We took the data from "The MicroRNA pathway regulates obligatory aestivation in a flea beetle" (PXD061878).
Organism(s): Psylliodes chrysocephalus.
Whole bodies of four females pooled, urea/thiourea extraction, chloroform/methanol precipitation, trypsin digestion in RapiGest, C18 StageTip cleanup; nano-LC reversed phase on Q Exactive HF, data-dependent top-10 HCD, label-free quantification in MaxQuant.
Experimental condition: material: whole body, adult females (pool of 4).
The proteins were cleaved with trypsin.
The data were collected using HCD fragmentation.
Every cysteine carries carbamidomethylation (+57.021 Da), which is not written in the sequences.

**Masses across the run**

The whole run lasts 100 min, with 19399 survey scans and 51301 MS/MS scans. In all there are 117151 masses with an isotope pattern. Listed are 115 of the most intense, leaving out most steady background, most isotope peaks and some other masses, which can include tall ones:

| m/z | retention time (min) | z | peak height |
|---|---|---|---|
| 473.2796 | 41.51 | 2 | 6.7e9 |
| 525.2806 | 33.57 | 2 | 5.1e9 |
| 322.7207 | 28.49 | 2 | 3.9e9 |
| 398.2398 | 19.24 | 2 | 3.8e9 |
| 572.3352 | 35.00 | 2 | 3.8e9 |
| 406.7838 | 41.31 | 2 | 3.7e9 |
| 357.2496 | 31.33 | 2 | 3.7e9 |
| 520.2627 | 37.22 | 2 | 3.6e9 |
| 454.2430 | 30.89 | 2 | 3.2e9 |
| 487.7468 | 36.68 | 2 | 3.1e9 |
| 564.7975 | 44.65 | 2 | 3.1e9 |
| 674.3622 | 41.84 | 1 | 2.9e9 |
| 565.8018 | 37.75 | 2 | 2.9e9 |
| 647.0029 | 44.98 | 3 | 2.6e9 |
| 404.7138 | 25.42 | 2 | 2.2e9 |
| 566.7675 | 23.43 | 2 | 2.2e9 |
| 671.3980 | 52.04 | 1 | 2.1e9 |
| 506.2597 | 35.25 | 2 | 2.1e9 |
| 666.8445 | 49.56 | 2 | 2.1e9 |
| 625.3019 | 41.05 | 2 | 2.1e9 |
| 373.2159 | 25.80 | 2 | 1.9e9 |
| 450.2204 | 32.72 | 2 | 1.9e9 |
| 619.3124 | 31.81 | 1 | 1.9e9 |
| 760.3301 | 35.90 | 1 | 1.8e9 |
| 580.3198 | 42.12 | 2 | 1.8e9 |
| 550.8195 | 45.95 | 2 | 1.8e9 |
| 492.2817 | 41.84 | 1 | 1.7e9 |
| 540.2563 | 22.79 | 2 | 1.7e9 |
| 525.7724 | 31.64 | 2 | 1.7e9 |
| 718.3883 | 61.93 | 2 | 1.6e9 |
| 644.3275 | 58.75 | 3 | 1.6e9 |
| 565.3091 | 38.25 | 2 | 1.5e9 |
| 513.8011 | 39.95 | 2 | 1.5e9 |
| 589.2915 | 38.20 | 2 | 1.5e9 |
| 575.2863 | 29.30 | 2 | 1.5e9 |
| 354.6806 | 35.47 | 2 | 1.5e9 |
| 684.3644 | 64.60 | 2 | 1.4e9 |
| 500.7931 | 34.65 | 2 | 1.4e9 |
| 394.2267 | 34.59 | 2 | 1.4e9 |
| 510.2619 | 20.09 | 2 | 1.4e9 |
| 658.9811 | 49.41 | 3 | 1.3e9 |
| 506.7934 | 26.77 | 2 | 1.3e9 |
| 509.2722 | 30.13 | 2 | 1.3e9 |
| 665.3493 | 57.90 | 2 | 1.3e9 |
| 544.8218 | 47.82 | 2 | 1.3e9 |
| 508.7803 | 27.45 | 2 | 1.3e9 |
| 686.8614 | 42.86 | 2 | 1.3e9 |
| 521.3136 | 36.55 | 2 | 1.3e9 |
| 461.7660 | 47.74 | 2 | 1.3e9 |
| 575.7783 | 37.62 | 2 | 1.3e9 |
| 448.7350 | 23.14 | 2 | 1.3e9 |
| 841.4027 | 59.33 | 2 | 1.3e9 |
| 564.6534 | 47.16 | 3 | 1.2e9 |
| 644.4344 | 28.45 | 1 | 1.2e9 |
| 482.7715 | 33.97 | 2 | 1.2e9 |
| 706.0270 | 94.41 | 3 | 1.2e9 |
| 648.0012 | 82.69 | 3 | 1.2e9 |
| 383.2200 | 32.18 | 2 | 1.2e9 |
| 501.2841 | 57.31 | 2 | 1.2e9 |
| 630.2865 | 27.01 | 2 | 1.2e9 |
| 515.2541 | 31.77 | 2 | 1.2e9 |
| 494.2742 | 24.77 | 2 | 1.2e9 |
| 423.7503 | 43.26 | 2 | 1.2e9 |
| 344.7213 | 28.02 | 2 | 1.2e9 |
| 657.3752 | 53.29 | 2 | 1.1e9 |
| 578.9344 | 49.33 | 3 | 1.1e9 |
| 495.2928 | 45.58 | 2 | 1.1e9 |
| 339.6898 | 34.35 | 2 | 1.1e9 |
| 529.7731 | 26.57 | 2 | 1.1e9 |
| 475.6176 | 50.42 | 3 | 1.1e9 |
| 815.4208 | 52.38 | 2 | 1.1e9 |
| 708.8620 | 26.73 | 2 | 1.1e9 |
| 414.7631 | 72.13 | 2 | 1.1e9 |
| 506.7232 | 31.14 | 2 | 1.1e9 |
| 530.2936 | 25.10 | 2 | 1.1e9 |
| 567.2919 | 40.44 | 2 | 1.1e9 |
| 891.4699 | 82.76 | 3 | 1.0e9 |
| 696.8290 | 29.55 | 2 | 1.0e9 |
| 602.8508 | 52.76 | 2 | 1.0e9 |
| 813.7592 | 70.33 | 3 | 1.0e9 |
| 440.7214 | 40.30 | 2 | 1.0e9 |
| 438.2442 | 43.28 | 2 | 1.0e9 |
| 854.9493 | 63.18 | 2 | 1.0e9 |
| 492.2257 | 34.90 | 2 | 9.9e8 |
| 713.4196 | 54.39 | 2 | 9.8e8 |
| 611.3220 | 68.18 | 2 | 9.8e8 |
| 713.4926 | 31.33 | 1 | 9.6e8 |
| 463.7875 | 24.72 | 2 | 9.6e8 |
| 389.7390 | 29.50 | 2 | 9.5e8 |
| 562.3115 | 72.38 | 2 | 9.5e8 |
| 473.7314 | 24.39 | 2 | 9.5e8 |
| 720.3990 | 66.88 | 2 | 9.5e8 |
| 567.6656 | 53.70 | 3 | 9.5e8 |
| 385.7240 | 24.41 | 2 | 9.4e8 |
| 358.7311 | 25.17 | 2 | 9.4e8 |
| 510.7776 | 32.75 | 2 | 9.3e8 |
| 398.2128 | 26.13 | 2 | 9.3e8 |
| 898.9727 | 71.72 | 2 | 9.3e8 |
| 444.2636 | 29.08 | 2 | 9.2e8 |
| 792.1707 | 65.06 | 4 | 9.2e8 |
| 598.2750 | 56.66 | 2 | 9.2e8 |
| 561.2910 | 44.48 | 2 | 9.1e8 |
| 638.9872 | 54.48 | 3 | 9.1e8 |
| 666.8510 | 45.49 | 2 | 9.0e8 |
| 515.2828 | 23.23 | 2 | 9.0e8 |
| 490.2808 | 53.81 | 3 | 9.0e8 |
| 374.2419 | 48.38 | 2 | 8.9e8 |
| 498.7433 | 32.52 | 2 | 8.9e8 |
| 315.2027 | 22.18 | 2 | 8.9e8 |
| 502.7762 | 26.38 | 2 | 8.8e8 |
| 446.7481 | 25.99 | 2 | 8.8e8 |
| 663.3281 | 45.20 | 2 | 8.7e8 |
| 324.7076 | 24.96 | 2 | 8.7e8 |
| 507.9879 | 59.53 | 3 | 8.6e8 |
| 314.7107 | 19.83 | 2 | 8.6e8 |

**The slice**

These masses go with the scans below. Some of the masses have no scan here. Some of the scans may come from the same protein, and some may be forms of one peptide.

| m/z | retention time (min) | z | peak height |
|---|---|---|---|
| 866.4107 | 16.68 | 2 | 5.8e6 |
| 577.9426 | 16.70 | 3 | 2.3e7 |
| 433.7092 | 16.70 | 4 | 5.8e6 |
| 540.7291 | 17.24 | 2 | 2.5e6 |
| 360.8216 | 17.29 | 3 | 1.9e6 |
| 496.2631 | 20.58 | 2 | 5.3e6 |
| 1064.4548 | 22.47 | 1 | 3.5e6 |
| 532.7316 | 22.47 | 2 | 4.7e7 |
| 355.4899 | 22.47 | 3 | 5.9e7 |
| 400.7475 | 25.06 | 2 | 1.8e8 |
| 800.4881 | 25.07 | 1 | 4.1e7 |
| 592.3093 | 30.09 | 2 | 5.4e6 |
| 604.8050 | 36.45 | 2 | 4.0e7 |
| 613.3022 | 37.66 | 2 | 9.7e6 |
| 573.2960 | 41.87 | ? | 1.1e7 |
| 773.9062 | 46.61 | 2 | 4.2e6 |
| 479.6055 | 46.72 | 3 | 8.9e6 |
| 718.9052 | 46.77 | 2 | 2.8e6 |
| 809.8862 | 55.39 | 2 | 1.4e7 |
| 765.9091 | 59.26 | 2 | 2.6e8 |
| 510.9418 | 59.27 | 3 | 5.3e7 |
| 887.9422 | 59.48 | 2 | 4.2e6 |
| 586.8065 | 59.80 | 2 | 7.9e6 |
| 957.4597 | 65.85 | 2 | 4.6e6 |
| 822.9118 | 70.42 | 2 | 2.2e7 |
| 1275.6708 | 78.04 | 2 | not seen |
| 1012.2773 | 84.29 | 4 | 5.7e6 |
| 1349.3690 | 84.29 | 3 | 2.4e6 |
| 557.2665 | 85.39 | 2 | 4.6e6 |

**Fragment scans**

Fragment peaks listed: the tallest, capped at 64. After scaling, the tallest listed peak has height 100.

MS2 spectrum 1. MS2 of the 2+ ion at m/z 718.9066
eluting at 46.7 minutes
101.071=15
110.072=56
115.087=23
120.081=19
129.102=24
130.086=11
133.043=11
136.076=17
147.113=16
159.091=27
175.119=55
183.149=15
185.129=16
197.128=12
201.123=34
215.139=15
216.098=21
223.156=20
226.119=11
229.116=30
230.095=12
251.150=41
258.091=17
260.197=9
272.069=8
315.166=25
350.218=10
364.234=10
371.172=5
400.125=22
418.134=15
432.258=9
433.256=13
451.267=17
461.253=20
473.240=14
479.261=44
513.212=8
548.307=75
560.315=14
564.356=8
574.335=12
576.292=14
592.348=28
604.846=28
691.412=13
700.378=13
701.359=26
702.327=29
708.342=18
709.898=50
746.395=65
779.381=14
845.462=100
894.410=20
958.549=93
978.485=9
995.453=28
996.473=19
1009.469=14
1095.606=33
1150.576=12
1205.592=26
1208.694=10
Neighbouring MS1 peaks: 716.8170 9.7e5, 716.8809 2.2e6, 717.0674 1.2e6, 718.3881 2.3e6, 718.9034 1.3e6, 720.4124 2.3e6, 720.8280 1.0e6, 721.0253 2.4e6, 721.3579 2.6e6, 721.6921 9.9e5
Assigned peaks:
| m/z | ion |
|---|---|
| 175.12 | y1 +R |
| 432.26 | y4 +SGI |
| 560.32 | y5 +Q |
| 746.40 | y6 +W |
| 845.46 | y7 +V |
| 958.55 | y8 +L |
| 1095.61 | y9 +H |
| 548.31 | y9(2+) |
| 1208.69 | y10 +L |
| 604.85 | y10(2+) |
| 229.12 | b2 +EV |
| 479.26 | b4 +LH |
| 592.35 | b5 +L |
| 691.41 | b6 +V |
| 461.25 | b4-H2O |
| 574.34 | b5-H2O |
| 201.12 | a2 |
| 451.27 | a4 |
| 709.90 | parent-H2O(2+) |
| 216.10 | int. QS |
| 223.16 | int. LH-CO |
| 251.15 | int. LH |
| 350.22 | int. VLH |
| 364.23 | int. LHL |
| 101.07 | imm Q |
| 110.07 | imm H |
| 159.09 | imm W |
Assignment: EVLHLVWQSGIR
Assignment confidence: secure

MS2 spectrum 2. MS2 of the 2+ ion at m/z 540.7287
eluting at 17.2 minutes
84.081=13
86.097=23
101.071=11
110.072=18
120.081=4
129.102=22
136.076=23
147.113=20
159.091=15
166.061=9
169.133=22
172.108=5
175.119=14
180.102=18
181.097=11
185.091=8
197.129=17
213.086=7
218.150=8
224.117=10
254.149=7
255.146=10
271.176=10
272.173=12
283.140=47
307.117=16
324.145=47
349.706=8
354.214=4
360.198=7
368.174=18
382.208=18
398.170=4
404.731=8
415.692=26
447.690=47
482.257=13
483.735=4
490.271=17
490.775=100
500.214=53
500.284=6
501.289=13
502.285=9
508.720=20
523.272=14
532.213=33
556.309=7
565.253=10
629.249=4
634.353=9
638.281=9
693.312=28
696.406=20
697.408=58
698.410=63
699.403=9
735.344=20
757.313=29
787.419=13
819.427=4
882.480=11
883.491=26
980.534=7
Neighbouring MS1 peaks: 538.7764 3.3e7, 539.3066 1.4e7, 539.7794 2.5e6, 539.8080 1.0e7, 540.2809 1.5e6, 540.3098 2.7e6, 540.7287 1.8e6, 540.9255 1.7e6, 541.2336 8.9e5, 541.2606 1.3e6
Assigned peaks:
| m/z | ion |
|---|---|
| 175.12 | y1 +R |
| 629.25 | y4 +M(ox)CF |
| 757.31 | y5 +Q |
| 447.69 | y6(2+) +H |
| 324.15 | b2 +WH |
| 565.25 | y4-CH4SO |
| 693.31 | y5-CH4SO |
| 415.69 | y6-CH4SO(2+) |
| 532.21 | parent-NH3(2+) |
| 101.07 | imm Q |
| 110.07 | imm H |
| 120.08 | imm F |
| 159.09 | imm W |
Assignment: WHQM(ox)CFR
Assignment confidence: secure

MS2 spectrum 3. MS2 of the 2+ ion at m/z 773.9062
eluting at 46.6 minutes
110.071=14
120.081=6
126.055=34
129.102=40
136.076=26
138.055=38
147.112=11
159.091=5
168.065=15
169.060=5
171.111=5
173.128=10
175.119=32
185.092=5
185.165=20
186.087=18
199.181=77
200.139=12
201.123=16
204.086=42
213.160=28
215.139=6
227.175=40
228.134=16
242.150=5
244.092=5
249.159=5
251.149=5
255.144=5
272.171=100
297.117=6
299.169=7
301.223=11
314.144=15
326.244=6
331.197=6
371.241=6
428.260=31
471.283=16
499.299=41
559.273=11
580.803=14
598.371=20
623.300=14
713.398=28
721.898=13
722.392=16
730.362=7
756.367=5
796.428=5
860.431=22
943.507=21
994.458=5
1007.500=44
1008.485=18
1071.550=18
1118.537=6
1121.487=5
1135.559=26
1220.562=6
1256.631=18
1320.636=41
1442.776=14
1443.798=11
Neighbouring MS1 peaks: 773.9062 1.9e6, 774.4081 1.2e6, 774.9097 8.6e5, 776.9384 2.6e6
Assigned peaks:
| m/z | ion |
|---|---|
| 175.12 | y1 +R |
| 272.17 | y2 +P |
| 371.24 | y3 +V |
| 428.26 | y4 +G |
| 499.30 | y5 +A |
| 598.37 | y6 +V |
| 713.40 | y7 +D |
| 860.43 | y8 +M(ox) |
| 1007.50 | y9 +F |
| 1135.56 | y10 +Q |
| 1320.64 | y12 +GQ |
| 227.18 | b2 +LI |
| 255.14 | y2-NH3 |
| 796.43 | y8-CH4SO |
| 943.51 | y9-CH4SO |
| 1118.54 | y10-NH3 |
| 559.27 | y10-H2O(2+) |
| 1256.63 | y12-CH4SO |
| 199.18 | a2 |
| 171.11 | int. IG |
| 186.09 | int. GQ |
| 228.13 | int. VAG |
| 314.14 | int. GQQ |
| 120.08 | imm F |
Assignment: LIGQQFM(ox)DVAGVPR
Assignment confidence: secure

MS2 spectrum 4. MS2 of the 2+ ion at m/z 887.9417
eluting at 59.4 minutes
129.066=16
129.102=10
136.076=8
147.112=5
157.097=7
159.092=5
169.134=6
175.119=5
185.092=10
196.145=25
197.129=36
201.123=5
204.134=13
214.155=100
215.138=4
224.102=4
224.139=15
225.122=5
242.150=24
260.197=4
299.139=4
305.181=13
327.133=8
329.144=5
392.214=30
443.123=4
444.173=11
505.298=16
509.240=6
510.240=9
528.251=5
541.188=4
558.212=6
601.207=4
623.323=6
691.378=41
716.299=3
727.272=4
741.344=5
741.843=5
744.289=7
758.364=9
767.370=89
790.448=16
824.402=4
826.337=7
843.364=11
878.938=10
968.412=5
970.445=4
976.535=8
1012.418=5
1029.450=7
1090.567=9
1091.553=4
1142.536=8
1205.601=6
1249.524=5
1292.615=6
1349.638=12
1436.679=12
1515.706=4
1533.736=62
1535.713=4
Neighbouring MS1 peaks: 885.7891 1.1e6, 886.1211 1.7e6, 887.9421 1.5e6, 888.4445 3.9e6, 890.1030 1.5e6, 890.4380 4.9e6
Assigned peaks:
| m/z | ion |
|---|---|
| 147.11 | y1 +K |
| 204.13 | y2 +G |
| 305.18 | y3 +T |
| 392.21 | y4 +S |
| 505.30 | y5 +L |
| 691.38 | y6 +W |
| 790.45 | y7 +V |
| 976.54 | y8 +W |
| 1090.57 | y9 +N |
| 1205.60 | y10 +D |
| 1292.62 | y11 +S |
| 1349.64 | y12 +G |
| 1436.68 | y13 +S |
| 1533.74 | y14 +P |
| 767.37 | y14(2+) |
| 242.15 | b2 +QI |
| 129.10 | y1-H2O |
| 758.36 | y14-H2O(2+) |
| 224.14 | b2-H2O |
| 225.12 | b2-NH3 |
| 968.41 | b9-NH3 |
| 214.16 | a2 |
| 878.94 | parent-H2O(2+) |
| 157.10 | int. PS-CO |
| 185.09 | int. PS |
| 201.12 | int. LS |
| 329.14 | int. PSGS |
| 444.17 | int. PSGSD |
| 558.21 | int. PSGSDN |
| 159.09 | imm W |
Assignment: QIPSGSDNWVWLSTGK
Assignment confidence: secure

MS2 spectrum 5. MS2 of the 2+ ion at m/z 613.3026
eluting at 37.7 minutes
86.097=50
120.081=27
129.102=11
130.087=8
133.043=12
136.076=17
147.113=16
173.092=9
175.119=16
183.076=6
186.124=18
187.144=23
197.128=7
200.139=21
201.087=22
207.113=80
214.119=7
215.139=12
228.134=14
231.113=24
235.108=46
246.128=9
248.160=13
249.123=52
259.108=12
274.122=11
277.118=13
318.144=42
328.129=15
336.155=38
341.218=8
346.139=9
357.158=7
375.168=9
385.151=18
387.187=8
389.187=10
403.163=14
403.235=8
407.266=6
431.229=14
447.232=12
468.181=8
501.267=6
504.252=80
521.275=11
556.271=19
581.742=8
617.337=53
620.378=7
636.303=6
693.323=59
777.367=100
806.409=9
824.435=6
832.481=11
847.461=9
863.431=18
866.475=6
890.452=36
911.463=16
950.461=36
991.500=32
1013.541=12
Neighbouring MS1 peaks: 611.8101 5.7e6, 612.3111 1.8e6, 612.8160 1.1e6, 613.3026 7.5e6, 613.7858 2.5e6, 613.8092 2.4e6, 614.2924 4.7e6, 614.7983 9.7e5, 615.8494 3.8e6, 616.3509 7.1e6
Assigned peaks:
| m/z | ion |
|---|---|
| 175.12 | y1 +R |
| 447.23 | y4 +SNA |
| 504.25 | y5 +G |
| 617.34 | y6 +I |
| 777.37 | y7 +C |
| 389.19 | y7(2+) |
| 890.45 | y8 +L |
| 991.50 | y9 +T |
| 235.11 | b2 +SF |
| 336.16 | b3 +T |
| 318.14 | b3-H2O |
| 431.23 | b4-H2O |
| 207.11 | a2 |
| 187.14 | int. TL-CO |
| 197.13 | int. TL-H2O |
| 215.14 | int. TL |
| 231.11 | int. FT-H2O |
| 246.13 | int. LC-CO |
| 249.12 | int. FT |
| 274.12 | int. LC |
| 357.16 | int. TLC-H2O |
| 375.17 | int. TLC |
| 86.10 | imm L/I |
| 120.08 | imm F |
| 133.04 | imm C(cam) |
Assignment: SFTLCIGSNAR
Assignment confidence: secure

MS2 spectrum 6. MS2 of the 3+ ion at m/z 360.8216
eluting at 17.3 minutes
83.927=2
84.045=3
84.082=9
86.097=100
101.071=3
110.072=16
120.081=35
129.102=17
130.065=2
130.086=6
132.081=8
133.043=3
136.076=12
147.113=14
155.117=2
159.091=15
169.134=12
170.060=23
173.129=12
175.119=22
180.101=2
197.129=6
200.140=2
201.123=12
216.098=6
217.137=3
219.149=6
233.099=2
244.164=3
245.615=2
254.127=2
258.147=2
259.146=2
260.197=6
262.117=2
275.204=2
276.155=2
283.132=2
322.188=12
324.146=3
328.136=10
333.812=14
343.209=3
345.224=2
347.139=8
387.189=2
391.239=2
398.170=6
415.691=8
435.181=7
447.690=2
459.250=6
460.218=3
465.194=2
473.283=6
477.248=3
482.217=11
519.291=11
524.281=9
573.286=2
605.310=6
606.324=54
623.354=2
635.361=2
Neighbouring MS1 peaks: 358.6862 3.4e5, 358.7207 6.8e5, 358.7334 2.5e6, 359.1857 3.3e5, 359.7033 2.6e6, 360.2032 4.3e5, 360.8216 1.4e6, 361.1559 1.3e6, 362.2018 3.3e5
The same neutral mass as scan 2, in a different charge state and at about the same time. Recurring here: scan 2's b2, y1 and y6(2+).
Assigned peaks:
| m/z | ion |
|---|---|
| 175.12 | y1 +R |
| 322.19 | y2 +F |
| 482.22 | y3 +C |
| 447.69 | y6(2+) +HQM(ox) |
| 324.15 | b2 +WH |
| 465.19 | y3-NH3 |
| 233.10 | y3-NH3(2+) |
| 415.69 | y6-CH4SO(2+) |
| 435.18 | b3-NH3 |
| 84.05 | imm Q-NH3 |
| 101.07 | imm Q |
| 110.07 | imm H |
| 120.08 | imm F |
| 133.04 | imm C(cam) |
| 159.09 | imm W |
Assignment: WHQM(ox)CFR
Assignment confidence: secure

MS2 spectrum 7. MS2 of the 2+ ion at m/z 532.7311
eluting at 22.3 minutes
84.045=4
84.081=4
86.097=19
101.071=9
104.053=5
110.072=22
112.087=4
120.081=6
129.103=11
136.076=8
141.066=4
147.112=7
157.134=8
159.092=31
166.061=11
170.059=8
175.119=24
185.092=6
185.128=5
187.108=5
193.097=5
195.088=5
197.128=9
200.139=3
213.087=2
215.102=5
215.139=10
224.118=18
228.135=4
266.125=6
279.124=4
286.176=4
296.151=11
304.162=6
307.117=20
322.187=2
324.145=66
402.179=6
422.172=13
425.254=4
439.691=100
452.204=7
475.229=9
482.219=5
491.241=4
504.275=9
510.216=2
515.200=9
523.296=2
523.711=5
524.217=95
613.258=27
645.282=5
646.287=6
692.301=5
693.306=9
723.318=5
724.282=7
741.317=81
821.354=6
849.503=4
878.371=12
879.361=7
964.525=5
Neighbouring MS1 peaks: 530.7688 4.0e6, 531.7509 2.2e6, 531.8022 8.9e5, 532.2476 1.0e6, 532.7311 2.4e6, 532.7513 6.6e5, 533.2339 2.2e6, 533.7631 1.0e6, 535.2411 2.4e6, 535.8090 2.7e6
Compared with scan 2, this peptide measures about 16.00 Da lighter. Shared peaks include scan 2's b2 and y1. Shifted by that mass, divided by the ion's charge: scan 2's y4 to 613.26, y5 to 741.32, y6(2+) to 439.69.
Assigned peaks:
| m/z | ion |
|---|---|
| 175.12 | y1 +R |
| 322.19 | y2 +F |
| 482.22 | y3 +C |
| 613.26 | y4 +M |
| 741.32 | y5 +Q |
| 878.37 | y6 +H |
| 439.69 | y6(2+) |
| 324.15 | b2 +WH |
| 452.20 | b3 +Q |
| 296.15 | a2 |
| 524.22 | parent-NH3(2+) |
| 266.13 | int. HQ |
| 84.05 | imm Q-NH3 |
| 101.07 | imm Q |
| 104.05 | imm M |
| 110.07 | imm H |
| 112.09 | imm R-NH3 |
| 120.08 | imm F |
| 159.09 | imm W |
Assignment: WHQMCFR
Assignment confidence: secure

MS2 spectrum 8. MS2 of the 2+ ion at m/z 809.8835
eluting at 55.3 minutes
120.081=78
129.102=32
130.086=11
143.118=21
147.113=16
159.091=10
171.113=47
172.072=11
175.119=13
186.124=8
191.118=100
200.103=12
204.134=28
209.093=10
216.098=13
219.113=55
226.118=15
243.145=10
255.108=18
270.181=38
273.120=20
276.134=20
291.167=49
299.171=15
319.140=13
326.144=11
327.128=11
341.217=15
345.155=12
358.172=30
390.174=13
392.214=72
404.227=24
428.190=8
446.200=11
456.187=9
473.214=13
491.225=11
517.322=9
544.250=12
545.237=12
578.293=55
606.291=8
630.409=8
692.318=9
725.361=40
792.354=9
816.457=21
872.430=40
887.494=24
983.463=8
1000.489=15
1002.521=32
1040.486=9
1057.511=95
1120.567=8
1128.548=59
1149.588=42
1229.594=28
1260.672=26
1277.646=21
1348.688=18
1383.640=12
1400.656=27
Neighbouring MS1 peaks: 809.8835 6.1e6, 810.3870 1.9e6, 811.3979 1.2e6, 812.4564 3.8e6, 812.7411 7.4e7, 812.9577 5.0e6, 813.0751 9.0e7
Assigned peaks:
| m/z | ion |
|---|---|
| 147.11 | y1 +K |
| 204.13 | y2 +G |
| 291.17 | y3 +S |
| 392.21 | y4 +T |
| 578.29 | y5 +W |
| 725.36 | y6 +F |
| 872.43 | y7 +F |
| 1000.49 | y8 +Q |
| 1057.51 | y9 +G |
| 1128.55 | y10 +A |
| 1229.59 | y11 +T |
| 1400.66 | y13 +GN |
| 219.11 | b2 +AF |
| 276.13 | b3 +G |
| 390.17 | b4 +N |
| 491.23 | b5 +T |
| 129.10 | y1-H2O |
| 130.09 | y1-NH3 |
| 186.12 | y2-H2O |
| 983.46 | y8-NH3 |
| 1040.49 | y9-NH3 |
| 606.29 | y11-H2O(2+) |
| 1383.64 | y13-NH3 |
| 692.32 | y13-NH3(2+) |
| 473.21 | b5-H2O |
| 544.25 | b6-H2O |
| 545.24 | b6-NH3 |
| 191.12 | a2 |
| 172.07 | int. GN |
| 216.10 | int. NT |
| 255.11 | int. GNT-H2O |
| 273.12 | int. GNT |
| 319.14 | int. FGN |
| 358.17 | int. TAGQ |
| 120.08 | imm F |
| 159.09 | imm W |
Assignment: AFGNTAGQFFWTSGK
Assignment confidence: secure
Probably co-isolated: AVVAQFDAGELITQR (2+), giving b2 171.11, y1 175.12, b3 270.18, b4 341.22, y3 404.23, y7 816.46, y8 887.49, y9 1002.52, y10 1149.59, y11 1277.65, y12 1348.69

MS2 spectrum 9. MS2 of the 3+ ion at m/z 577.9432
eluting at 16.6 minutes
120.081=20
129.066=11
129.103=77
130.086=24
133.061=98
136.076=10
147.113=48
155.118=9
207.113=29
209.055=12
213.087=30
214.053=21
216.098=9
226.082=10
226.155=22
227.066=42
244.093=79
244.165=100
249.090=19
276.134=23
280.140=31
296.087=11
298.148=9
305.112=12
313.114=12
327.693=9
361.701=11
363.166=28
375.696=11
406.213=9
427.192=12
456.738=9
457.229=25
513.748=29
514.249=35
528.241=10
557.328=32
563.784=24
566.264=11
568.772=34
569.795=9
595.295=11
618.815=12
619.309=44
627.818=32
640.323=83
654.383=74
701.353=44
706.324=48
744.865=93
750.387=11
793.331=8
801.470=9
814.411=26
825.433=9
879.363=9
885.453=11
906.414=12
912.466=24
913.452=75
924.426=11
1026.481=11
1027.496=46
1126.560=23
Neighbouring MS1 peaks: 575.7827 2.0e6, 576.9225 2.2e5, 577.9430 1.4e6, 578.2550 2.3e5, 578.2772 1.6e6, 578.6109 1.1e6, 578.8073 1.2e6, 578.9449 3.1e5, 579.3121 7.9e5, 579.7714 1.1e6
Assigned peaks:
| m/z | ion |
|---|---|
| 147.11 | y1 +K |
| 406.21 | y3 +CV |
| 640.32 | y5 +PH |
| 825.43 | y7 +GK |
| 912.47 | y8 +S |
| 456.74 | y8(2+) |
| 1027.50 | y9 +D |
| 514.25 | y9(2+) |
| 1126.56 | y10 +V |
| 563.78 | y10(2+) |
| 627.82 | y11(2+) +Q |
| 701.35 | y12(2+) +F |
| 744.87 | y13(2+) +S |
| 244.09 | b2 +DQ |
| 129.10 | y1-H2O |
| 130.09 | y1-NH3 |
| 618.82 | y11-H2O(2+) |
| 619.31 | y11-NH3(2+) |
| 226.08 | b2-H2O |
| 227.07 | b2-NH3 |
| 313.11 | b3-H2O |
| 216.10 | a2 |
| 226.16 | int. KP |
| 276.13 | int. FQ |
| 363.17 | int. QSF |
| 120.08 | imm F |
Assignment: DQSFQVDSGKPHCVK
Assignment confidence: secure

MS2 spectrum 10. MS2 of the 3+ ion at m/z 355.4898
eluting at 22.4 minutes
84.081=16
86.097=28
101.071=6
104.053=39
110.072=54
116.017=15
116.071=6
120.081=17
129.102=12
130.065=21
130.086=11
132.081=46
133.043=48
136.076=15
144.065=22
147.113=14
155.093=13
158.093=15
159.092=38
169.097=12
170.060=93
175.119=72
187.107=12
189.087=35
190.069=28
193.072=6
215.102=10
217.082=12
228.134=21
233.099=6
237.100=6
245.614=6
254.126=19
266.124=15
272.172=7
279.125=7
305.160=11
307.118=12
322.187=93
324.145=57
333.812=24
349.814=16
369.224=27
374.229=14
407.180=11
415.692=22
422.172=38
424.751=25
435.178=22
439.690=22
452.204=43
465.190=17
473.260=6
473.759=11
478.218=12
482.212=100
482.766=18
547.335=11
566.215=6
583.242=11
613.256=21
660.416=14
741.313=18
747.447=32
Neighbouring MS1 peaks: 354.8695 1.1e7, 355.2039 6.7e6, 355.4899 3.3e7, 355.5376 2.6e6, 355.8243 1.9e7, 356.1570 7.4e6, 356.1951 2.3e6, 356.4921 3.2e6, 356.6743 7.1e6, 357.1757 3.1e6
Same neutral mass as scan 7, at another charge and at about the same time. The peaks in common include scan 7's b2, b3, y1, y2, y3, y4, y5 and y6(2+).
Assigned peaks:
| m/z | ion |
|---|---|
| 175.12 | y1 +R |
| 322.19 | y2 +F |
| 482.21 | y3 +C |
| 613.26 | y4 +M |
| 741.31 | y5 +Q |
| 439.69 | y6(2+) +H |
| 324.15 | b2 +WH |
| 452.20 | b3 +Q |
| 583.24 | b4 +M |
| 158.09 | y1-NH3 |
| 305.16 | y2-NH3 |
| 465.19 | y3-NH3 |
| 233.10 | y3-NH3(2+) |
| 435.18 | b3-NH3 |
| 566.22 | b4-NH3 |
| 349.81 | parent-NH3(3+) |
| 266.12 | int. HQ |
| 101.07 | imm Q |
| 104.05 | imm M |
| 110.07 | imm H |
| 120.08 | imm F |
| 133.04 | imm C(cam) |
| 159.09 | imm W |
Assignment: WHQMCFR
Assignment confidence: secure

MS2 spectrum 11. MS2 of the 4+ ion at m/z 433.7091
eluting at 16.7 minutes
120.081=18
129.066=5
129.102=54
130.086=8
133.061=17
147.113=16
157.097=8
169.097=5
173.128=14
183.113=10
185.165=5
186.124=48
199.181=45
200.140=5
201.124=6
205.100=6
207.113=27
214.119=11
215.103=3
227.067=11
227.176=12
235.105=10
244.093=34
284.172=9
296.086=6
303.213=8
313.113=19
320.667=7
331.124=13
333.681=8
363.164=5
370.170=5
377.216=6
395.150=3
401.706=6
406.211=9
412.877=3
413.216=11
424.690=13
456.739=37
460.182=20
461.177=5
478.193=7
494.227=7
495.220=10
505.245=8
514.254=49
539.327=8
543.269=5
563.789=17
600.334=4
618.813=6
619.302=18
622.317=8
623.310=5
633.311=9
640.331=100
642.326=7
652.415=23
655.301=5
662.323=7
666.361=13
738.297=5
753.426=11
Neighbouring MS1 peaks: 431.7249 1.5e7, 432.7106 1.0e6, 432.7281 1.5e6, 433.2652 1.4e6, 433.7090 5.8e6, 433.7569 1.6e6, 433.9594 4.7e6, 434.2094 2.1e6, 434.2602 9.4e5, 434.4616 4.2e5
The same neutral mass as scan 9, in a different charge state and at about the same time. The peaks in common include that scan's b2, y1, y3, y5, y8(2+), y9(2+) and y10(2+).
Assigned peaks:
| m/z | ion |
|---|---|
| 147.11 | y1 +K |
| 406.21 | y3 +CV |
| 543.27 | y4 +H |
| 640.33 | y5 +P |
| 320.67 | y5(2+) |
| 456.74 | y8(2+) +SGK |
| 514.25 | y9(2+) +D |
| 563.79 | y10(2+) +V |
| 244.09 | b2 +DQ |
| 331.12 | b3 +S |
| 478.19 | b4 +F |
| 129.10 | y1-H2O |
| 130.09 | y1-NH3 |
| 505.25 | y9-H2O(2+) |
| 618.81 | y11-H2O(2+) |
| 619.30 | y11-NH3(2+) |
| 227.07 | b2-NH3 |
| 313.11 | b3-H2O |
| 460.18 | b4-H2O |
| 655.30 | b12-NH3(2+) |
| 186.12 | int. GK |
| 215.10 | int. VD |
| 363.16 | int. QSF |
| 395.15 | int. PHC |
| 120.08 | imm F |
Assignment: DQSFQVDSGKPHCVK
Assignment confidence: secure

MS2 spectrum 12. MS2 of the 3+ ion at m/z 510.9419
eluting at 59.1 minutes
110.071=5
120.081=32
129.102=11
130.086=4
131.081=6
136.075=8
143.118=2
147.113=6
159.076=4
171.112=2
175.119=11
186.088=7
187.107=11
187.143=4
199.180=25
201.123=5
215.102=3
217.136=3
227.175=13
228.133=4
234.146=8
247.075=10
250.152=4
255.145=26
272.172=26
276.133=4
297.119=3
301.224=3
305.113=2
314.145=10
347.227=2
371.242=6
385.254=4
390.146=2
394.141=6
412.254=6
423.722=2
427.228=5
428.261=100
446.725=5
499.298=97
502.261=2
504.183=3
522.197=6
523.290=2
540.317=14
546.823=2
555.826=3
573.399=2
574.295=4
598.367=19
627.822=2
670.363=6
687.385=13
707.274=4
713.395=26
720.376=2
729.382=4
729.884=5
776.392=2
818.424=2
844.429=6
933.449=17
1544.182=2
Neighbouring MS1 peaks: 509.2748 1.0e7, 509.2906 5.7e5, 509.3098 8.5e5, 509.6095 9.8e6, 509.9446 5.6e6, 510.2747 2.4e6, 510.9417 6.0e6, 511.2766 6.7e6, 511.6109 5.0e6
Compared with scan 3, the neutral mass is about 15.99 Da lighter. Shared peaks include scan 3's b2, y1, y2, y3, y4, y5, y6 and y7. Shifted by that mass: that scan's y8 to 844.43.
Assigned peaks:
| m/z | ion |
|---|---|
| 175.12 | y1 +R |
| 272.17 | y2 +P |
| 371.24 | y3 +V |
| 428.26 | y4 +G |
| 499.30 | y5 +A |
| 250.15 | y5(2+) |
| 598.37 | y6 +V |
| 713.40 | y7 +D |
| 844.43 | y8 +M |
| 227.18 | b2 +LI |
| 412.25 | b4 +GQ |
| 540.32 | b5 +Q |
| 687.39 | b6 +F |
| 818.42 | b7 +M |
| 933.45 | b8 +D |
| 255.15 | y2-NH3 |
| 523.29 | b5-NH3 |
| 199.18 | a2 |
| 143.12 | int. IG-CO |
| 171.11 | int. IG |
| 186.09 | int. GQ |
| 187.11 | int. DV-CO |
| 215.10 | int. DV |
| 228.13 | int. VAG |
| 247.08 | int. MD |
| 276.13 | int. QF |
| 314.15 | int. GQQ |
| 394.14 | int. FMD |
| 427.23 | int. IGQQ |
| 120.08 | imm F |
Assignment: LIGQQFMDVAGVPR
Assignment confidence: secure

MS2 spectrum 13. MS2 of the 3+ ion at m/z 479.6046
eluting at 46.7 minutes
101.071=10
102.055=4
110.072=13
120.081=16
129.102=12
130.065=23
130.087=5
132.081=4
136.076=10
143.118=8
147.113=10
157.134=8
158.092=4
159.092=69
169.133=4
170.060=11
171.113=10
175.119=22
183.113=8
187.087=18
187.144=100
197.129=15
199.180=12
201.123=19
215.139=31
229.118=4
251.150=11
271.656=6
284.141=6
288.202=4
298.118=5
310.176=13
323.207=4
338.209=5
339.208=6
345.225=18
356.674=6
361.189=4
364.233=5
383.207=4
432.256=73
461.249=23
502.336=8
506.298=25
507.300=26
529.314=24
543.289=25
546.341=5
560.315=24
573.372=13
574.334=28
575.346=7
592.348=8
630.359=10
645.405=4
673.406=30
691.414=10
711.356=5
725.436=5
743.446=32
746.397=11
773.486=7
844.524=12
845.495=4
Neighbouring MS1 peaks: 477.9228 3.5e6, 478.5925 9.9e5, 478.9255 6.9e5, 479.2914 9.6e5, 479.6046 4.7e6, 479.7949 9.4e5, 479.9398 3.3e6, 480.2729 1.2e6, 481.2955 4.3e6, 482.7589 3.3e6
The same neutral mass as scan 1, in a different charge state and at about the same time. Recurring here: scan 1's b2, b5, b6, y1, y4, y5 and y6.
Assigned peaks:
| m/z | ion |
|---|---|
| 175.12 | y1 +R |
| 288.20 | y2 +I |
| 345.23 | y3 +G |
| 432.26 | y4 +S |
| 560.32 | y5 +Q |
| 746.40 | y6 +W |
| 229.12 | b2 +EV |
| 592.35 | b5 +LHL |
| 691.41 | b6 +V |
| 158.09 | y1-NH3 |
| 543.29 | y5-NH3 |
| 271.66 | y5-H2O(2+) |
| 461.25 | b4-H2O |
| 574.33 | b5-H2O |
| 673.41 | b6-H2O |
| 102.06 | a1 |
| 201.12 | a2 |
| 143.12 | int. GI-CO |
| 171.11 | int. GI |
| 251.15 | int. LH |
| 364.23 | int. LHL |
| 101.07 | imm Q |
| 110.07 | imm H |
| 159.09 | imm W |
Assignment: EVLHLVWQSGIR
Assignment confidence: secure

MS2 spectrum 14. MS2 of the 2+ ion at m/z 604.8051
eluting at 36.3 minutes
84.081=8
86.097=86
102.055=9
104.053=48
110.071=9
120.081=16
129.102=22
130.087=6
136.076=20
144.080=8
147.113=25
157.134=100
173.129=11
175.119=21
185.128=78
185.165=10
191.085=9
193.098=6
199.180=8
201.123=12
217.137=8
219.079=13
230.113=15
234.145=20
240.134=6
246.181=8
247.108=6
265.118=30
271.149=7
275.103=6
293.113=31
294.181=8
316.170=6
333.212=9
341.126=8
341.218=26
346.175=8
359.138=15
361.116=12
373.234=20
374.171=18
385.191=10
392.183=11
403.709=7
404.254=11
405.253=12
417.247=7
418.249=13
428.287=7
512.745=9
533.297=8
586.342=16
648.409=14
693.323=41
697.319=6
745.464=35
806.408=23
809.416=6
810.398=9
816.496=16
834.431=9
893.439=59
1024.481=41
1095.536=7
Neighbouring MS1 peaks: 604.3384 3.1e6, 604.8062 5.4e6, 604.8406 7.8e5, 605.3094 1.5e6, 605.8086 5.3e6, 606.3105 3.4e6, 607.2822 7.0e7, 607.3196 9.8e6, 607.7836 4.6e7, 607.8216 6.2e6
Assigned peaks:
| m/z | ion |
|---|---|
| 147.11 | y1 +K |
| 234.15 | y2 +S |
| 333.21 | y3 +V |
| 404.25 | y4 +A |
| 533.30 | y5 +E |
| 693.32 | y6 +C |
| 806.41 | y7 +I |
| 403.71 | y7(2+) |
| 893.44 | y8 +S |
| 1024.48 | y9 +M |
| 512.75 | y9(2+) |
| 185.13 | b2 +AL |
| 316.17 | b3 +M |
| 129.10 | y1-H2O |
| 130.09 | y1-NH3 |
| 385.19 | b4-H2O |
| 157.13 | a2 |
| 173.13 | int. SI-CO |
| 191.09 | int. MS-CO |
| 201.12 | int. SI |
| 219.08 | int. MS |
| 361.12 | int. CEA |
| 84.08 | imm K-NH3 |
| 86.10 | imm L/I |
| 102.06 | imm E |
| 104.05 | imm M |
Assignment: ALMSICEAVSK
Assignment confidence: secure

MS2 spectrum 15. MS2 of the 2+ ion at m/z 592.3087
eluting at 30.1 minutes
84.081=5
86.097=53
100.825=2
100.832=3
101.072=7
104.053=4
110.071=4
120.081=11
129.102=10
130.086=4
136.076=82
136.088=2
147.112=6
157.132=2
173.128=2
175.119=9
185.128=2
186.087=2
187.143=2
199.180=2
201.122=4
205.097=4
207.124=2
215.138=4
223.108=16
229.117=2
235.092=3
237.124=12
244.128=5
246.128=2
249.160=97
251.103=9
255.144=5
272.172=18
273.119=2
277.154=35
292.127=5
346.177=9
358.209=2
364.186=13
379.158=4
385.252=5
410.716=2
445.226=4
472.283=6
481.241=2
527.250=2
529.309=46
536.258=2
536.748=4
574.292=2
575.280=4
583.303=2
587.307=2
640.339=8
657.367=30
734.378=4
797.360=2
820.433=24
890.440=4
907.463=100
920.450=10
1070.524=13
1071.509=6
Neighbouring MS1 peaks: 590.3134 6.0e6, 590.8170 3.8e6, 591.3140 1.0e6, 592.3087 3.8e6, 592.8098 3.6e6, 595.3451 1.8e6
Assigned peaks:
| m/z | ion |
|---|---|
| 175.12 | y1 +R |
| 272.17 | y2 +P |
| 385.25 | y3 +L |
| 472.28 | y4 +S |
| 529.31 | y5 +G |
| 657.37 | y6 +Q |
| 820.43 | y7 +Y |
| 410.72 | y7(2+) |
| 907.46 | y8 +S |
| 1070.52 | y9 +Y |
| 277.15 | b2 +LY |
| 364.19 | b3 +S |
| 527.25 | b4 +Y |
| 255.14 | y2-NH3 |
| 640.34 | y6-NH3 |
| 890.44 | y8-NH3 |
| 445.23 | y8-H2O(2+) |
| 346.18 | b3-H2O |
| 249.16 | a2 |
| 583.30 | parent-H2O(2+) |
| 173.13 | int. SL-CO |
| 186.09 | int. QG |
| 201.12 | int. SL |
| 223.11 | int. YS-CO |
| 251.10 | int. YS |
| 273.12 | int. QGS |
| 292.13 | int. YQ |
| 379.16 | int. SYQ |
| 86.10 | imm L/I |
| 101.07 | imm Q |
| 136.08 | imm Y |
Assignment: LYSYQGSLPR
Assignment confidence: secure

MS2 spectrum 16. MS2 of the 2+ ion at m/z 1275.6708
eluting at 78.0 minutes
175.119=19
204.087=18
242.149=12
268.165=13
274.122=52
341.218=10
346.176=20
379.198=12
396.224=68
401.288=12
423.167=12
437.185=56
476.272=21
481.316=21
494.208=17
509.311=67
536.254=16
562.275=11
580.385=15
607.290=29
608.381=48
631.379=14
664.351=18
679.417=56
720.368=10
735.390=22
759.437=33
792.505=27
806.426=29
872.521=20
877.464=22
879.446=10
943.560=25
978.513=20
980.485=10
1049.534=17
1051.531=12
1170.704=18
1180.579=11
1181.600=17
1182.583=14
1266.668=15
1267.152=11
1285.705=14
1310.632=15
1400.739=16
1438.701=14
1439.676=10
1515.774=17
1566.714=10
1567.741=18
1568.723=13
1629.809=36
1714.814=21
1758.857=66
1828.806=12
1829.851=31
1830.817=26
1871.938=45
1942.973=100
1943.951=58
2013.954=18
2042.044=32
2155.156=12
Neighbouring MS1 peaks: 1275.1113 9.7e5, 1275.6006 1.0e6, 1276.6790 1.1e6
Assigned peaks:
| m/z | ion |
|---|---|
| 175.12 | y1 +R |
| 401.29 | y3 +LI |
| 631.38 | y5 +TE |
| 759.44 | y6 +Q |
| 872.52 | y7 +I |
| 943.56 | y8 +A |
| 1285.71 | y11 +DNL |
| 1400.74 | y12 +D |
| 1515.77 | y13 +D |
| 1629.81 | y14 +N |
| 1758.86 | y15 +E |
| 1871.94 | y16 +I |
| 1942.97 | y17 +A |
| 2042.04 | y18 +V |
| 268.17 | b3 +PGL |
| 396.22 | b4 +Q |
| 509.31 | b5 +L |
| 608.38 | b6 +V |
| 679.42 | b7 +A |
| 792.51 | b8 +I |
| 379.20 | b4-NH3 |
| 481.32 | a5 |
| 580.39 | a6 |
| 1266.67 | parent-H2O(2+) |
| 1267.15 | parent-NH3(2+) |
| 242.15 | int. LQ |
| 341.22 | int. QLV |
Assignment: PGLQLVAIENDDDNLAIQTELIR
Assignment confidence: secure

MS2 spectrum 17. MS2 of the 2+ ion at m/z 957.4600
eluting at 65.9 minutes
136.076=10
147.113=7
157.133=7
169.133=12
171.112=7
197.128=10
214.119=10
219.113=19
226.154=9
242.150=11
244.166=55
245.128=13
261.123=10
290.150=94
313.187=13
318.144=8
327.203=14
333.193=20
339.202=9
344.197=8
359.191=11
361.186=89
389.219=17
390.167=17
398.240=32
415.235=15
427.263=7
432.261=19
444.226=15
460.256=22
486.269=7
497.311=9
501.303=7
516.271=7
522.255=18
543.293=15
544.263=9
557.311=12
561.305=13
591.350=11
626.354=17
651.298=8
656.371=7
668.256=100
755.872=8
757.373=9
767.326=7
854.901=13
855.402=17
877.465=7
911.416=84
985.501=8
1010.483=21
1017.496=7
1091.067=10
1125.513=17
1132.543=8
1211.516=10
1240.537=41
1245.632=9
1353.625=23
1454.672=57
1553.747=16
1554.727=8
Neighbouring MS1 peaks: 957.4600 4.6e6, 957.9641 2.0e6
Assigned peaks:
| m/z | ion |
|---|---|
| 147.11 | y1 +K |
| 244.17 | y2 +P |
| 359.19 | y3 +D |
| 522.26 | y4 +Y |
| 651.30 | y5 +E |
| 911.42 | y7 +PY |
| 1010.48 | y8 +V |
| 1125.51 | y9 +D |
| 1240.54 | y10 +D |
| 1353.63 | y11 +L |
| 1454.67 | y12 +T |
| 1553.75 | y13 +V |
| 290.15 | b3 +AAF |
| 361.19 | b4 +A |
| 460.26 | b5 +V |
| 561.31 | b6 +T |
| 226.15 | y2-H2O |
| 543.29 | b6-H2O |
| 656.37 | b7-H2O |
| 985.50 | b10-H2O |
| 333.19 | a4 |
| 432.26 | a5 |
| 169.13 | int. VP-CO |
| 171.11 | int. AV |
| 197.13 | int. VP |
| 219.11 | int. AF |
| 261.12 | int. PY |
| 389.22 | int. AFAV |
| 390.17 | int. PYE |
| 668.26 | int. PYEYD |
| 136.08 | imm Y |
Assignment: AAFAVTLDDVPYEYDPK
Assignment confidence: secure

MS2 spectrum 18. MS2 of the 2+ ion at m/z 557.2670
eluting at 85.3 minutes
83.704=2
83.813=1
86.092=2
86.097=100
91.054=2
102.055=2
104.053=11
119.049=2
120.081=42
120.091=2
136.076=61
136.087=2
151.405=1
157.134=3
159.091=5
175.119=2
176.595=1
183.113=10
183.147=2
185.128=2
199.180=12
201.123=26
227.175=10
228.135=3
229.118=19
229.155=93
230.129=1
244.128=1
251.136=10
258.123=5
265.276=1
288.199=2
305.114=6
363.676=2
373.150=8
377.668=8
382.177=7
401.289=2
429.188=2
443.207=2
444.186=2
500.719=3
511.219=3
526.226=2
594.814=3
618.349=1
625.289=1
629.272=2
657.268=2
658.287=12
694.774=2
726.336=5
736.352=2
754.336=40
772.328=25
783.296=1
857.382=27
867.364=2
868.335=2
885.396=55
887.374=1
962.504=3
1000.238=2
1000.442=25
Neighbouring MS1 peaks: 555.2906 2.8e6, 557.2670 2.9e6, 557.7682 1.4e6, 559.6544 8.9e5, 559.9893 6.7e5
Assigned peaks: no ion series assigned
Assignment: none found

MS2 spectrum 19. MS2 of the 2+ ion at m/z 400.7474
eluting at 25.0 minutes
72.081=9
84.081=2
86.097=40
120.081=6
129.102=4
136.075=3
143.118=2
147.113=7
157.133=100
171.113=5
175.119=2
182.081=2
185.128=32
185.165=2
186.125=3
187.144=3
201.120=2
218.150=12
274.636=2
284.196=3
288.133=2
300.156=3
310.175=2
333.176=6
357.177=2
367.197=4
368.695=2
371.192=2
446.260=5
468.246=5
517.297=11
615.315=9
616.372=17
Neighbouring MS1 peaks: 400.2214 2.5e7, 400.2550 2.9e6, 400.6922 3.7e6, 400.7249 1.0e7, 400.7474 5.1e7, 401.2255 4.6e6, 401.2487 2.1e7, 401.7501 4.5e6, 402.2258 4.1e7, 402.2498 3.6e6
Assigned peaks:
| m/z | ion |
|---|---|
| 147.11 | y1 +K |
| 218.15 | y2 +A |
| 333.18 | y3 +D |
| 446.26 | y4 +L |
| 517.30 | y5 +A |
| 616.37 | y6 +V |
| 185.13 | b2 +AI |
| 284.20 | b3 +V |
| 129.10 | y1-H2O |
| 157.13 | a2 |
| 143.12 | int. VA-CO |
| 171.11 | int. VA |
| 300.16 | int. ALD |
| 371.19 | int. ALDA |
| 72.08 | imm V |
| 84.08 | imm K-NH3 |
| 86.10 | imm L/I |
Assignment: AIVALDAK
Assignment confidence: secure

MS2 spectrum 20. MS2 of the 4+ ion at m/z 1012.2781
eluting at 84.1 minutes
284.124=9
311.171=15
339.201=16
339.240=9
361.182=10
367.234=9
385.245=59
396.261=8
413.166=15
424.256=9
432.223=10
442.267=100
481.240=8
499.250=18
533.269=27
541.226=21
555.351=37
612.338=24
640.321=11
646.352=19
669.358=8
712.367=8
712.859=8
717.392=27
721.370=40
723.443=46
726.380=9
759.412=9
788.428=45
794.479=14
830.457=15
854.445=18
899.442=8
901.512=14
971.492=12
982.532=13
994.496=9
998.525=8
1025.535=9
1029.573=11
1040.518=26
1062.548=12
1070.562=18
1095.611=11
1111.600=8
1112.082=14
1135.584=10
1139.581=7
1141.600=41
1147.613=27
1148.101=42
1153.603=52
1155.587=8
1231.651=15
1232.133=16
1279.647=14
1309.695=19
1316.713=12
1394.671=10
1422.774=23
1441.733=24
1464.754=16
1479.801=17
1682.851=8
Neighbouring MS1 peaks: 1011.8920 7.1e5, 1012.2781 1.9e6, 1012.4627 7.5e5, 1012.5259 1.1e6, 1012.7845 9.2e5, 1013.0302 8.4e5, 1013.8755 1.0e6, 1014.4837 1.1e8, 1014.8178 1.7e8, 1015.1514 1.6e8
Assigned peaks:
| m/z | ion |
|---|---|
| 361.18 | y3 +GER |
| 432.22 | y4 +A |
| 533.27 | y5 +T |
| 646.35 | y6 +L |
| 717.39 | y7 +A |
| 788.43 | y8 +A |
| 901.51 | y9 +L |
| 1029.57 | y10 +Q |
| 1441.73 | y14 |
| 721.37 | y14(2+) |
| 982.53 | b8 |
| 712.37 | y14-H2O(2+) |
| 712.86 | y14-NH3(2+) |
| 284.12 | int. PGE |
| 339.24 | int. LKP |
| 413.17 | int. PGEE |
| 541.23 | int. PGEEQ |
Assignment: ILKPCEIQIQLQQILDDESEPLPGEEQLAALTAGER isolated at M+1
Assignment confidence: probable

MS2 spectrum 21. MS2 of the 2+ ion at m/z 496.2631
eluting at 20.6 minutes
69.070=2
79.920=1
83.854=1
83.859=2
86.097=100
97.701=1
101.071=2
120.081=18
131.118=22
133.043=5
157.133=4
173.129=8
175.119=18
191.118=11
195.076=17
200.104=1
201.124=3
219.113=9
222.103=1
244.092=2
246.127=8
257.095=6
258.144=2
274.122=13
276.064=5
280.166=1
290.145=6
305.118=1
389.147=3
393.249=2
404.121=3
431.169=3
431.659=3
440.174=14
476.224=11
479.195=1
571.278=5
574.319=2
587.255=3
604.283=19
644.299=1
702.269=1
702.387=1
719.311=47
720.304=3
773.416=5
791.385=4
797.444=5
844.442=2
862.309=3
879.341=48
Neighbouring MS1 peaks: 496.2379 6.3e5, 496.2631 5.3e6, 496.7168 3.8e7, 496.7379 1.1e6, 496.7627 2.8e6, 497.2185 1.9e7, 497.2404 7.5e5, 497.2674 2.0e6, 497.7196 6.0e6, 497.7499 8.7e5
Assigned peaks:
| m/z | ion |
|---|---|
| 574.32 | y5 |
| 702.39 | y6 +Q |
| 773.42 | y7 +A |
| 844.44 | y8 +A |
| 219.11 | b2 +FA |
| 290.15 | b3 +A |
| 604.28 | b6 +QDA |
| 258.14 | y2-NH3 |
| 587.26 | b6-NH3 |
| 191.12 | a2 |
| 86.10 | imm L/I |
| 101.07 | imm Q |
| 120.08 | imm F |
Assignment: FAAQDAIQK
Assignment confidence: secure
Probably co-isolated: ICDQWDR (2+), giving y1 175.12, b2 274.12, b3 389.15, y3 476.22, y5 719.31, y6 879.34

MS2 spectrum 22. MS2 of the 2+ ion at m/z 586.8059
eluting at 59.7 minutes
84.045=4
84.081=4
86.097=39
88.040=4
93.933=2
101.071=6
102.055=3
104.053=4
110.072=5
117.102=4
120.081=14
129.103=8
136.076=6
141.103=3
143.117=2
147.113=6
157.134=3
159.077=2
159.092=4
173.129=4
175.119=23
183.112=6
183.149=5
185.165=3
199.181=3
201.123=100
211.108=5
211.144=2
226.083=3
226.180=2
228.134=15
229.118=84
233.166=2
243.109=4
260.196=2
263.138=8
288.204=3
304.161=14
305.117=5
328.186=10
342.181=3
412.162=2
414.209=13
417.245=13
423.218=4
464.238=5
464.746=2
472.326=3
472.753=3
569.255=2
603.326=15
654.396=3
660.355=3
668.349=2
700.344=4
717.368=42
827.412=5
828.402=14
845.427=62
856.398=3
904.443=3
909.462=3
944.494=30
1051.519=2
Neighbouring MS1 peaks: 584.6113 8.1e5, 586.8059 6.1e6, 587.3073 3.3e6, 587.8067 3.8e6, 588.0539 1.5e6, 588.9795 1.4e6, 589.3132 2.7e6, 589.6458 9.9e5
Assigned peaks:
| m/z | ion |
|---|---|
| 175.12 | y1 +R |
| 304.16 | y2 +E |
| 417.25 | y3 +L |
| 603.33 | y4 +W |
| 717.37 | y5 +N |
| 845.43 | y6 +Q |
| 423.22 | y6(2+) |
| 944.49 | y7 +V |
| 472.75 | y7(2+) |
| 229.12 | b2 +DL |
| 328.19 | b3 +V |
| 700.34 | y5-NH3 |
| 827.41 | y6-H2O |
| 828.40 | y6-NH3 |
| 414.21 | y6-H2O(2+) |
| 464.24 | y7-NH3(2+) |
| 211.11 | b2-H2O |
| 88.04 | a1 |
| 201.12 | a2 |
| 228.13 | int. VQ |
| 243.11 | int. QN |
| 84.05 | imm E-H2O |
| 86.10 | imm L/I |
| 101.07 | imm Q |
| 102.06 | imm E |
| 159.09 | imm W |
Assignment: DLVQNWLER
Assignment confidence: secure

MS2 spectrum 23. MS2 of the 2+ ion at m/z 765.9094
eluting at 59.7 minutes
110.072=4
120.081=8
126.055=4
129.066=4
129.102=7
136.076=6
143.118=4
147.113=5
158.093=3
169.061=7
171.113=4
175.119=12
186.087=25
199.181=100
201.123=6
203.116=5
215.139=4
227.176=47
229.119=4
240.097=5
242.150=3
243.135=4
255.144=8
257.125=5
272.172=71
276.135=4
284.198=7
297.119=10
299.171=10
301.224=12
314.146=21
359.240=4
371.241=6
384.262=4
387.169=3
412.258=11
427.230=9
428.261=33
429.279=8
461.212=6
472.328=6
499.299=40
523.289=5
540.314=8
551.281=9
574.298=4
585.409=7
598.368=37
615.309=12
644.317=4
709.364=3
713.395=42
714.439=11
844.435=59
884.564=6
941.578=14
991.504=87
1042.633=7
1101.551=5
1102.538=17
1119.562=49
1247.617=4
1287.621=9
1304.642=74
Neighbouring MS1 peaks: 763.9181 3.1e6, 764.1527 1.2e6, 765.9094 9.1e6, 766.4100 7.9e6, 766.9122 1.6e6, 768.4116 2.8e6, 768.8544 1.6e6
Same neutral mass as scan 12, at another charge. The peaks in common include that scan's y1, y2, y3, y4, y5, y6, y7 and y8.
Assigned peaks:
| m/z | ion |
|---|---|
| 175.12 | y1 +R |
| 272.17 | y2 +P |
| 371.24 | y3 +V |
| 428.26 | y4 +G |
| 499.30 | y5 +A |
| 598.37 | y6 +V |
| 713.40 | y7 +D |
| 844.44 | y8 +M |
| 991.50 | y9 +F |
| 1119.56 | y10 +Q |
| 1247.62 | y11 +Q |
| 1304.64 | y12 +G |
| 709.36 | y13(2+) +I |
| 227.18 | b2 +LI |
| 284.20 | b3 +G |
| 412.26 | b4 +Q |
| 540.31 | b5 +Q |
| 158.09 | y1-NH3 |
| 255.14 | y2-NH3 |
| 1101.55 | y10-H2O |
| 1102.54 | y10-NH3 |
| 551.28 | y10-H2O(2+) |
| 615.31 | y11-H2O(2+) |
| 1287.62 | y12-NH3 |
| 644.32 | y12-NH3(2+) |
| 523.29 | b5-NH3 |
| 199.18 | a2 |
| 384.26 | a4 |
| 129.07 | int. AG |
| 143.12 | int. IG-CO |
| 171.11 | int. IG |
| 186.09 | int. GQ |
| 257.13 | int. QQ |
| 276.14 | int. QF |
| 299.17 | int. IGQ |
| 314.15 | int. GQQ |
| 427.23 | int. IGQQ |
| 461.21 | int. GQQF |
| 120.08 | imm F |
Assignment: LIGQQFMDVAGVPR
Assignment confidence: secure

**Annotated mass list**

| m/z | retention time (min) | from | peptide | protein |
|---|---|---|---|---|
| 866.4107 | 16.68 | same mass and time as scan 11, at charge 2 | DQSFQVDSGKPHCVK | LIM zinc-binding domain-containing protein (A0A9P0CZL9) |
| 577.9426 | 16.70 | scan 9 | DQSFQVDSGKPHCVK | LIM zinc-binding domain-containing protein (A0A9P0CZL9) |
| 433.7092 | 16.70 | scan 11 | DQSFQVDSGKPHCVK | LIM zinc-binding domain-containing protein (A0A9P0CZL9) |
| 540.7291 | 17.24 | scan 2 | WHQM(ox)CFR | LIM zinc-binding domain-containing protein (A0A9P0CZL9) |
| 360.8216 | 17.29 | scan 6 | WHQM(ox)CFR | LIM zinc-binding domain-containing protein (A0A9P0CZL9) |
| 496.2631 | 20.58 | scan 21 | FAAQDAIQK | carnitine O-palmitoyltransferase (A0A9P0D6D5) |
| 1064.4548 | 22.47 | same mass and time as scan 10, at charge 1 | WHQMCFR | LIM zinc-binding domain-containing protein (A0A9P0CZL9) |
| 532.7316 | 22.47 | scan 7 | WHQMCFR | LIM zinc-binding domain-containing protein (A0A9P0CZL9) |
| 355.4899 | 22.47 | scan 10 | WHQMCFR | LIM zinc-binding domain-containing protein (A0A9P0CZL9) |
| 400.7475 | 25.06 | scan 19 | AIVALDAK | LIM zinc-binding domain-containing protein (A0A9P0CZL9) |
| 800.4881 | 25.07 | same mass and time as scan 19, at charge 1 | AIVALDAK | LIM zinc-binding domain-containing protein (A0A9P0CZL9) |
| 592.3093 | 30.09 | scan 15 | LYSYQGSLPR | carnitine O-palmitoyltransferase (A0A9P0D6D5) |
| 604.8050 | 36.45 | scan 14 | ALMSICEAVSK | C-type lectin domain-containing protein (A0A9P0CTI3) |
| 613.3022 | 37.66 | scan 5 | SFTLCIGSNAR | carnitine O-palmitoyltransferase (A0A9P0D6D5) |
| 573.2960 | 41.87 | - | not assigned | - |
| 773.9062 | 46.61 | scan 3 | LIGQQFM(ox)DVAGVPR | LIM zinc-binding domain-containing protein (A0A9P0CZL9) |
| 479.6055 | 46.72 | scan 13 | EVLHLVWQSGIR | carnitine O-palmitoyltransferase (A0A9P0D6D5) |
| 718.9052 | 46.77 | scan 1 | EVLHLVWQSGIR | carnitine O-palmitoyltransferase (A0A9P0D6D5) |
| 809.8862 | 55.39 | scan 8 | AFGNTAGQFFWTSGK | C-type lectin domain-containing protein (A0A9P0CTI3) |
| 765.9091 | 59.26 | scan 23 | LIGQQFMDVAGVPR | LIM zinc-binding domain-containing protein (A0A9P0CZL9) |
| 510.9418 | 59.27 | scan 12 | LIGQQFMDVAGVPR | LIM zinc-binding domain-containing protein (A0A9P0CZL9) |
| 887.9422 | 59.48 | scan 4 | QIPSGSDNWVWLSTGK | C-type lectin domain-containing protein (A0A9P0CTI3) |
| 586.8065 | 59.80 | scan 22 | DLVQNWLER | Tryptophan 2,3-dioxygenase (A0A9P0GBP3) |
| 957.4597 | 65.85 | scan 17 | AAFAVTLDDVPYEYDPK | carnitine O-palmitoyltransferase (A0A9P0D6D5) |
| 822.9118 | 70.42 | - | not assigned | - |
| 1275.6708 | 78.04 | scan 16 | PGLQLVAIENDDDNLAIQTELIR | C-type lectin domain-containing protein (A0A9P0CTI3) |
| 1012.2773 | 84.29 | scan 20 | ILKPCEIQIQLQQILDDESEPLPGEEQLAALTAGER isolated at M+1 | carnitine O-palmitoyltransferase (A0A9P0D6D5) |
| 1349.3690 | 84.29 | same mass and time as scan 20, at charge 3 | ILKPCEIQIQLQQILDDESEPLPGEEQLAALTAGER isolated at M+1 | carnitine O-palmitoyltransferase (A0A9P0D6D5) |
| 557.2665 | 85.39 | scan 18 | not assigned | - |

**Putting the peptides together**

- Scans 1, 5, 13, 15, 17, 20 and 21: 6 peptides of carnitine O-palmitoyltransferase (PSYICH_LOCUS13788, A0A9P0D6D5). These scans cover residues 26-37, 164-173, 351-386, 412-428, 453-463 and 521-529 of its 772 residues.
- Scans 2, 3, 6, 7, 9, 10, 11, 12, 19 and 23: 4 peptides of LIM zinc-binding domain-containing protein (PSYICH_LOCUS11927, A0A9P0CZL9). These scans cover residues 113-126, 150-164 and 175-189 of its 190 residues.
- Scans 4, 8, 14 and 16: 4 peptides of C-type lectin domain-containing protein (PSYICH_LOCUS8948, A0A9P0CTI3). These scans cover residues 57-110 and 151-161 of its 161 residues.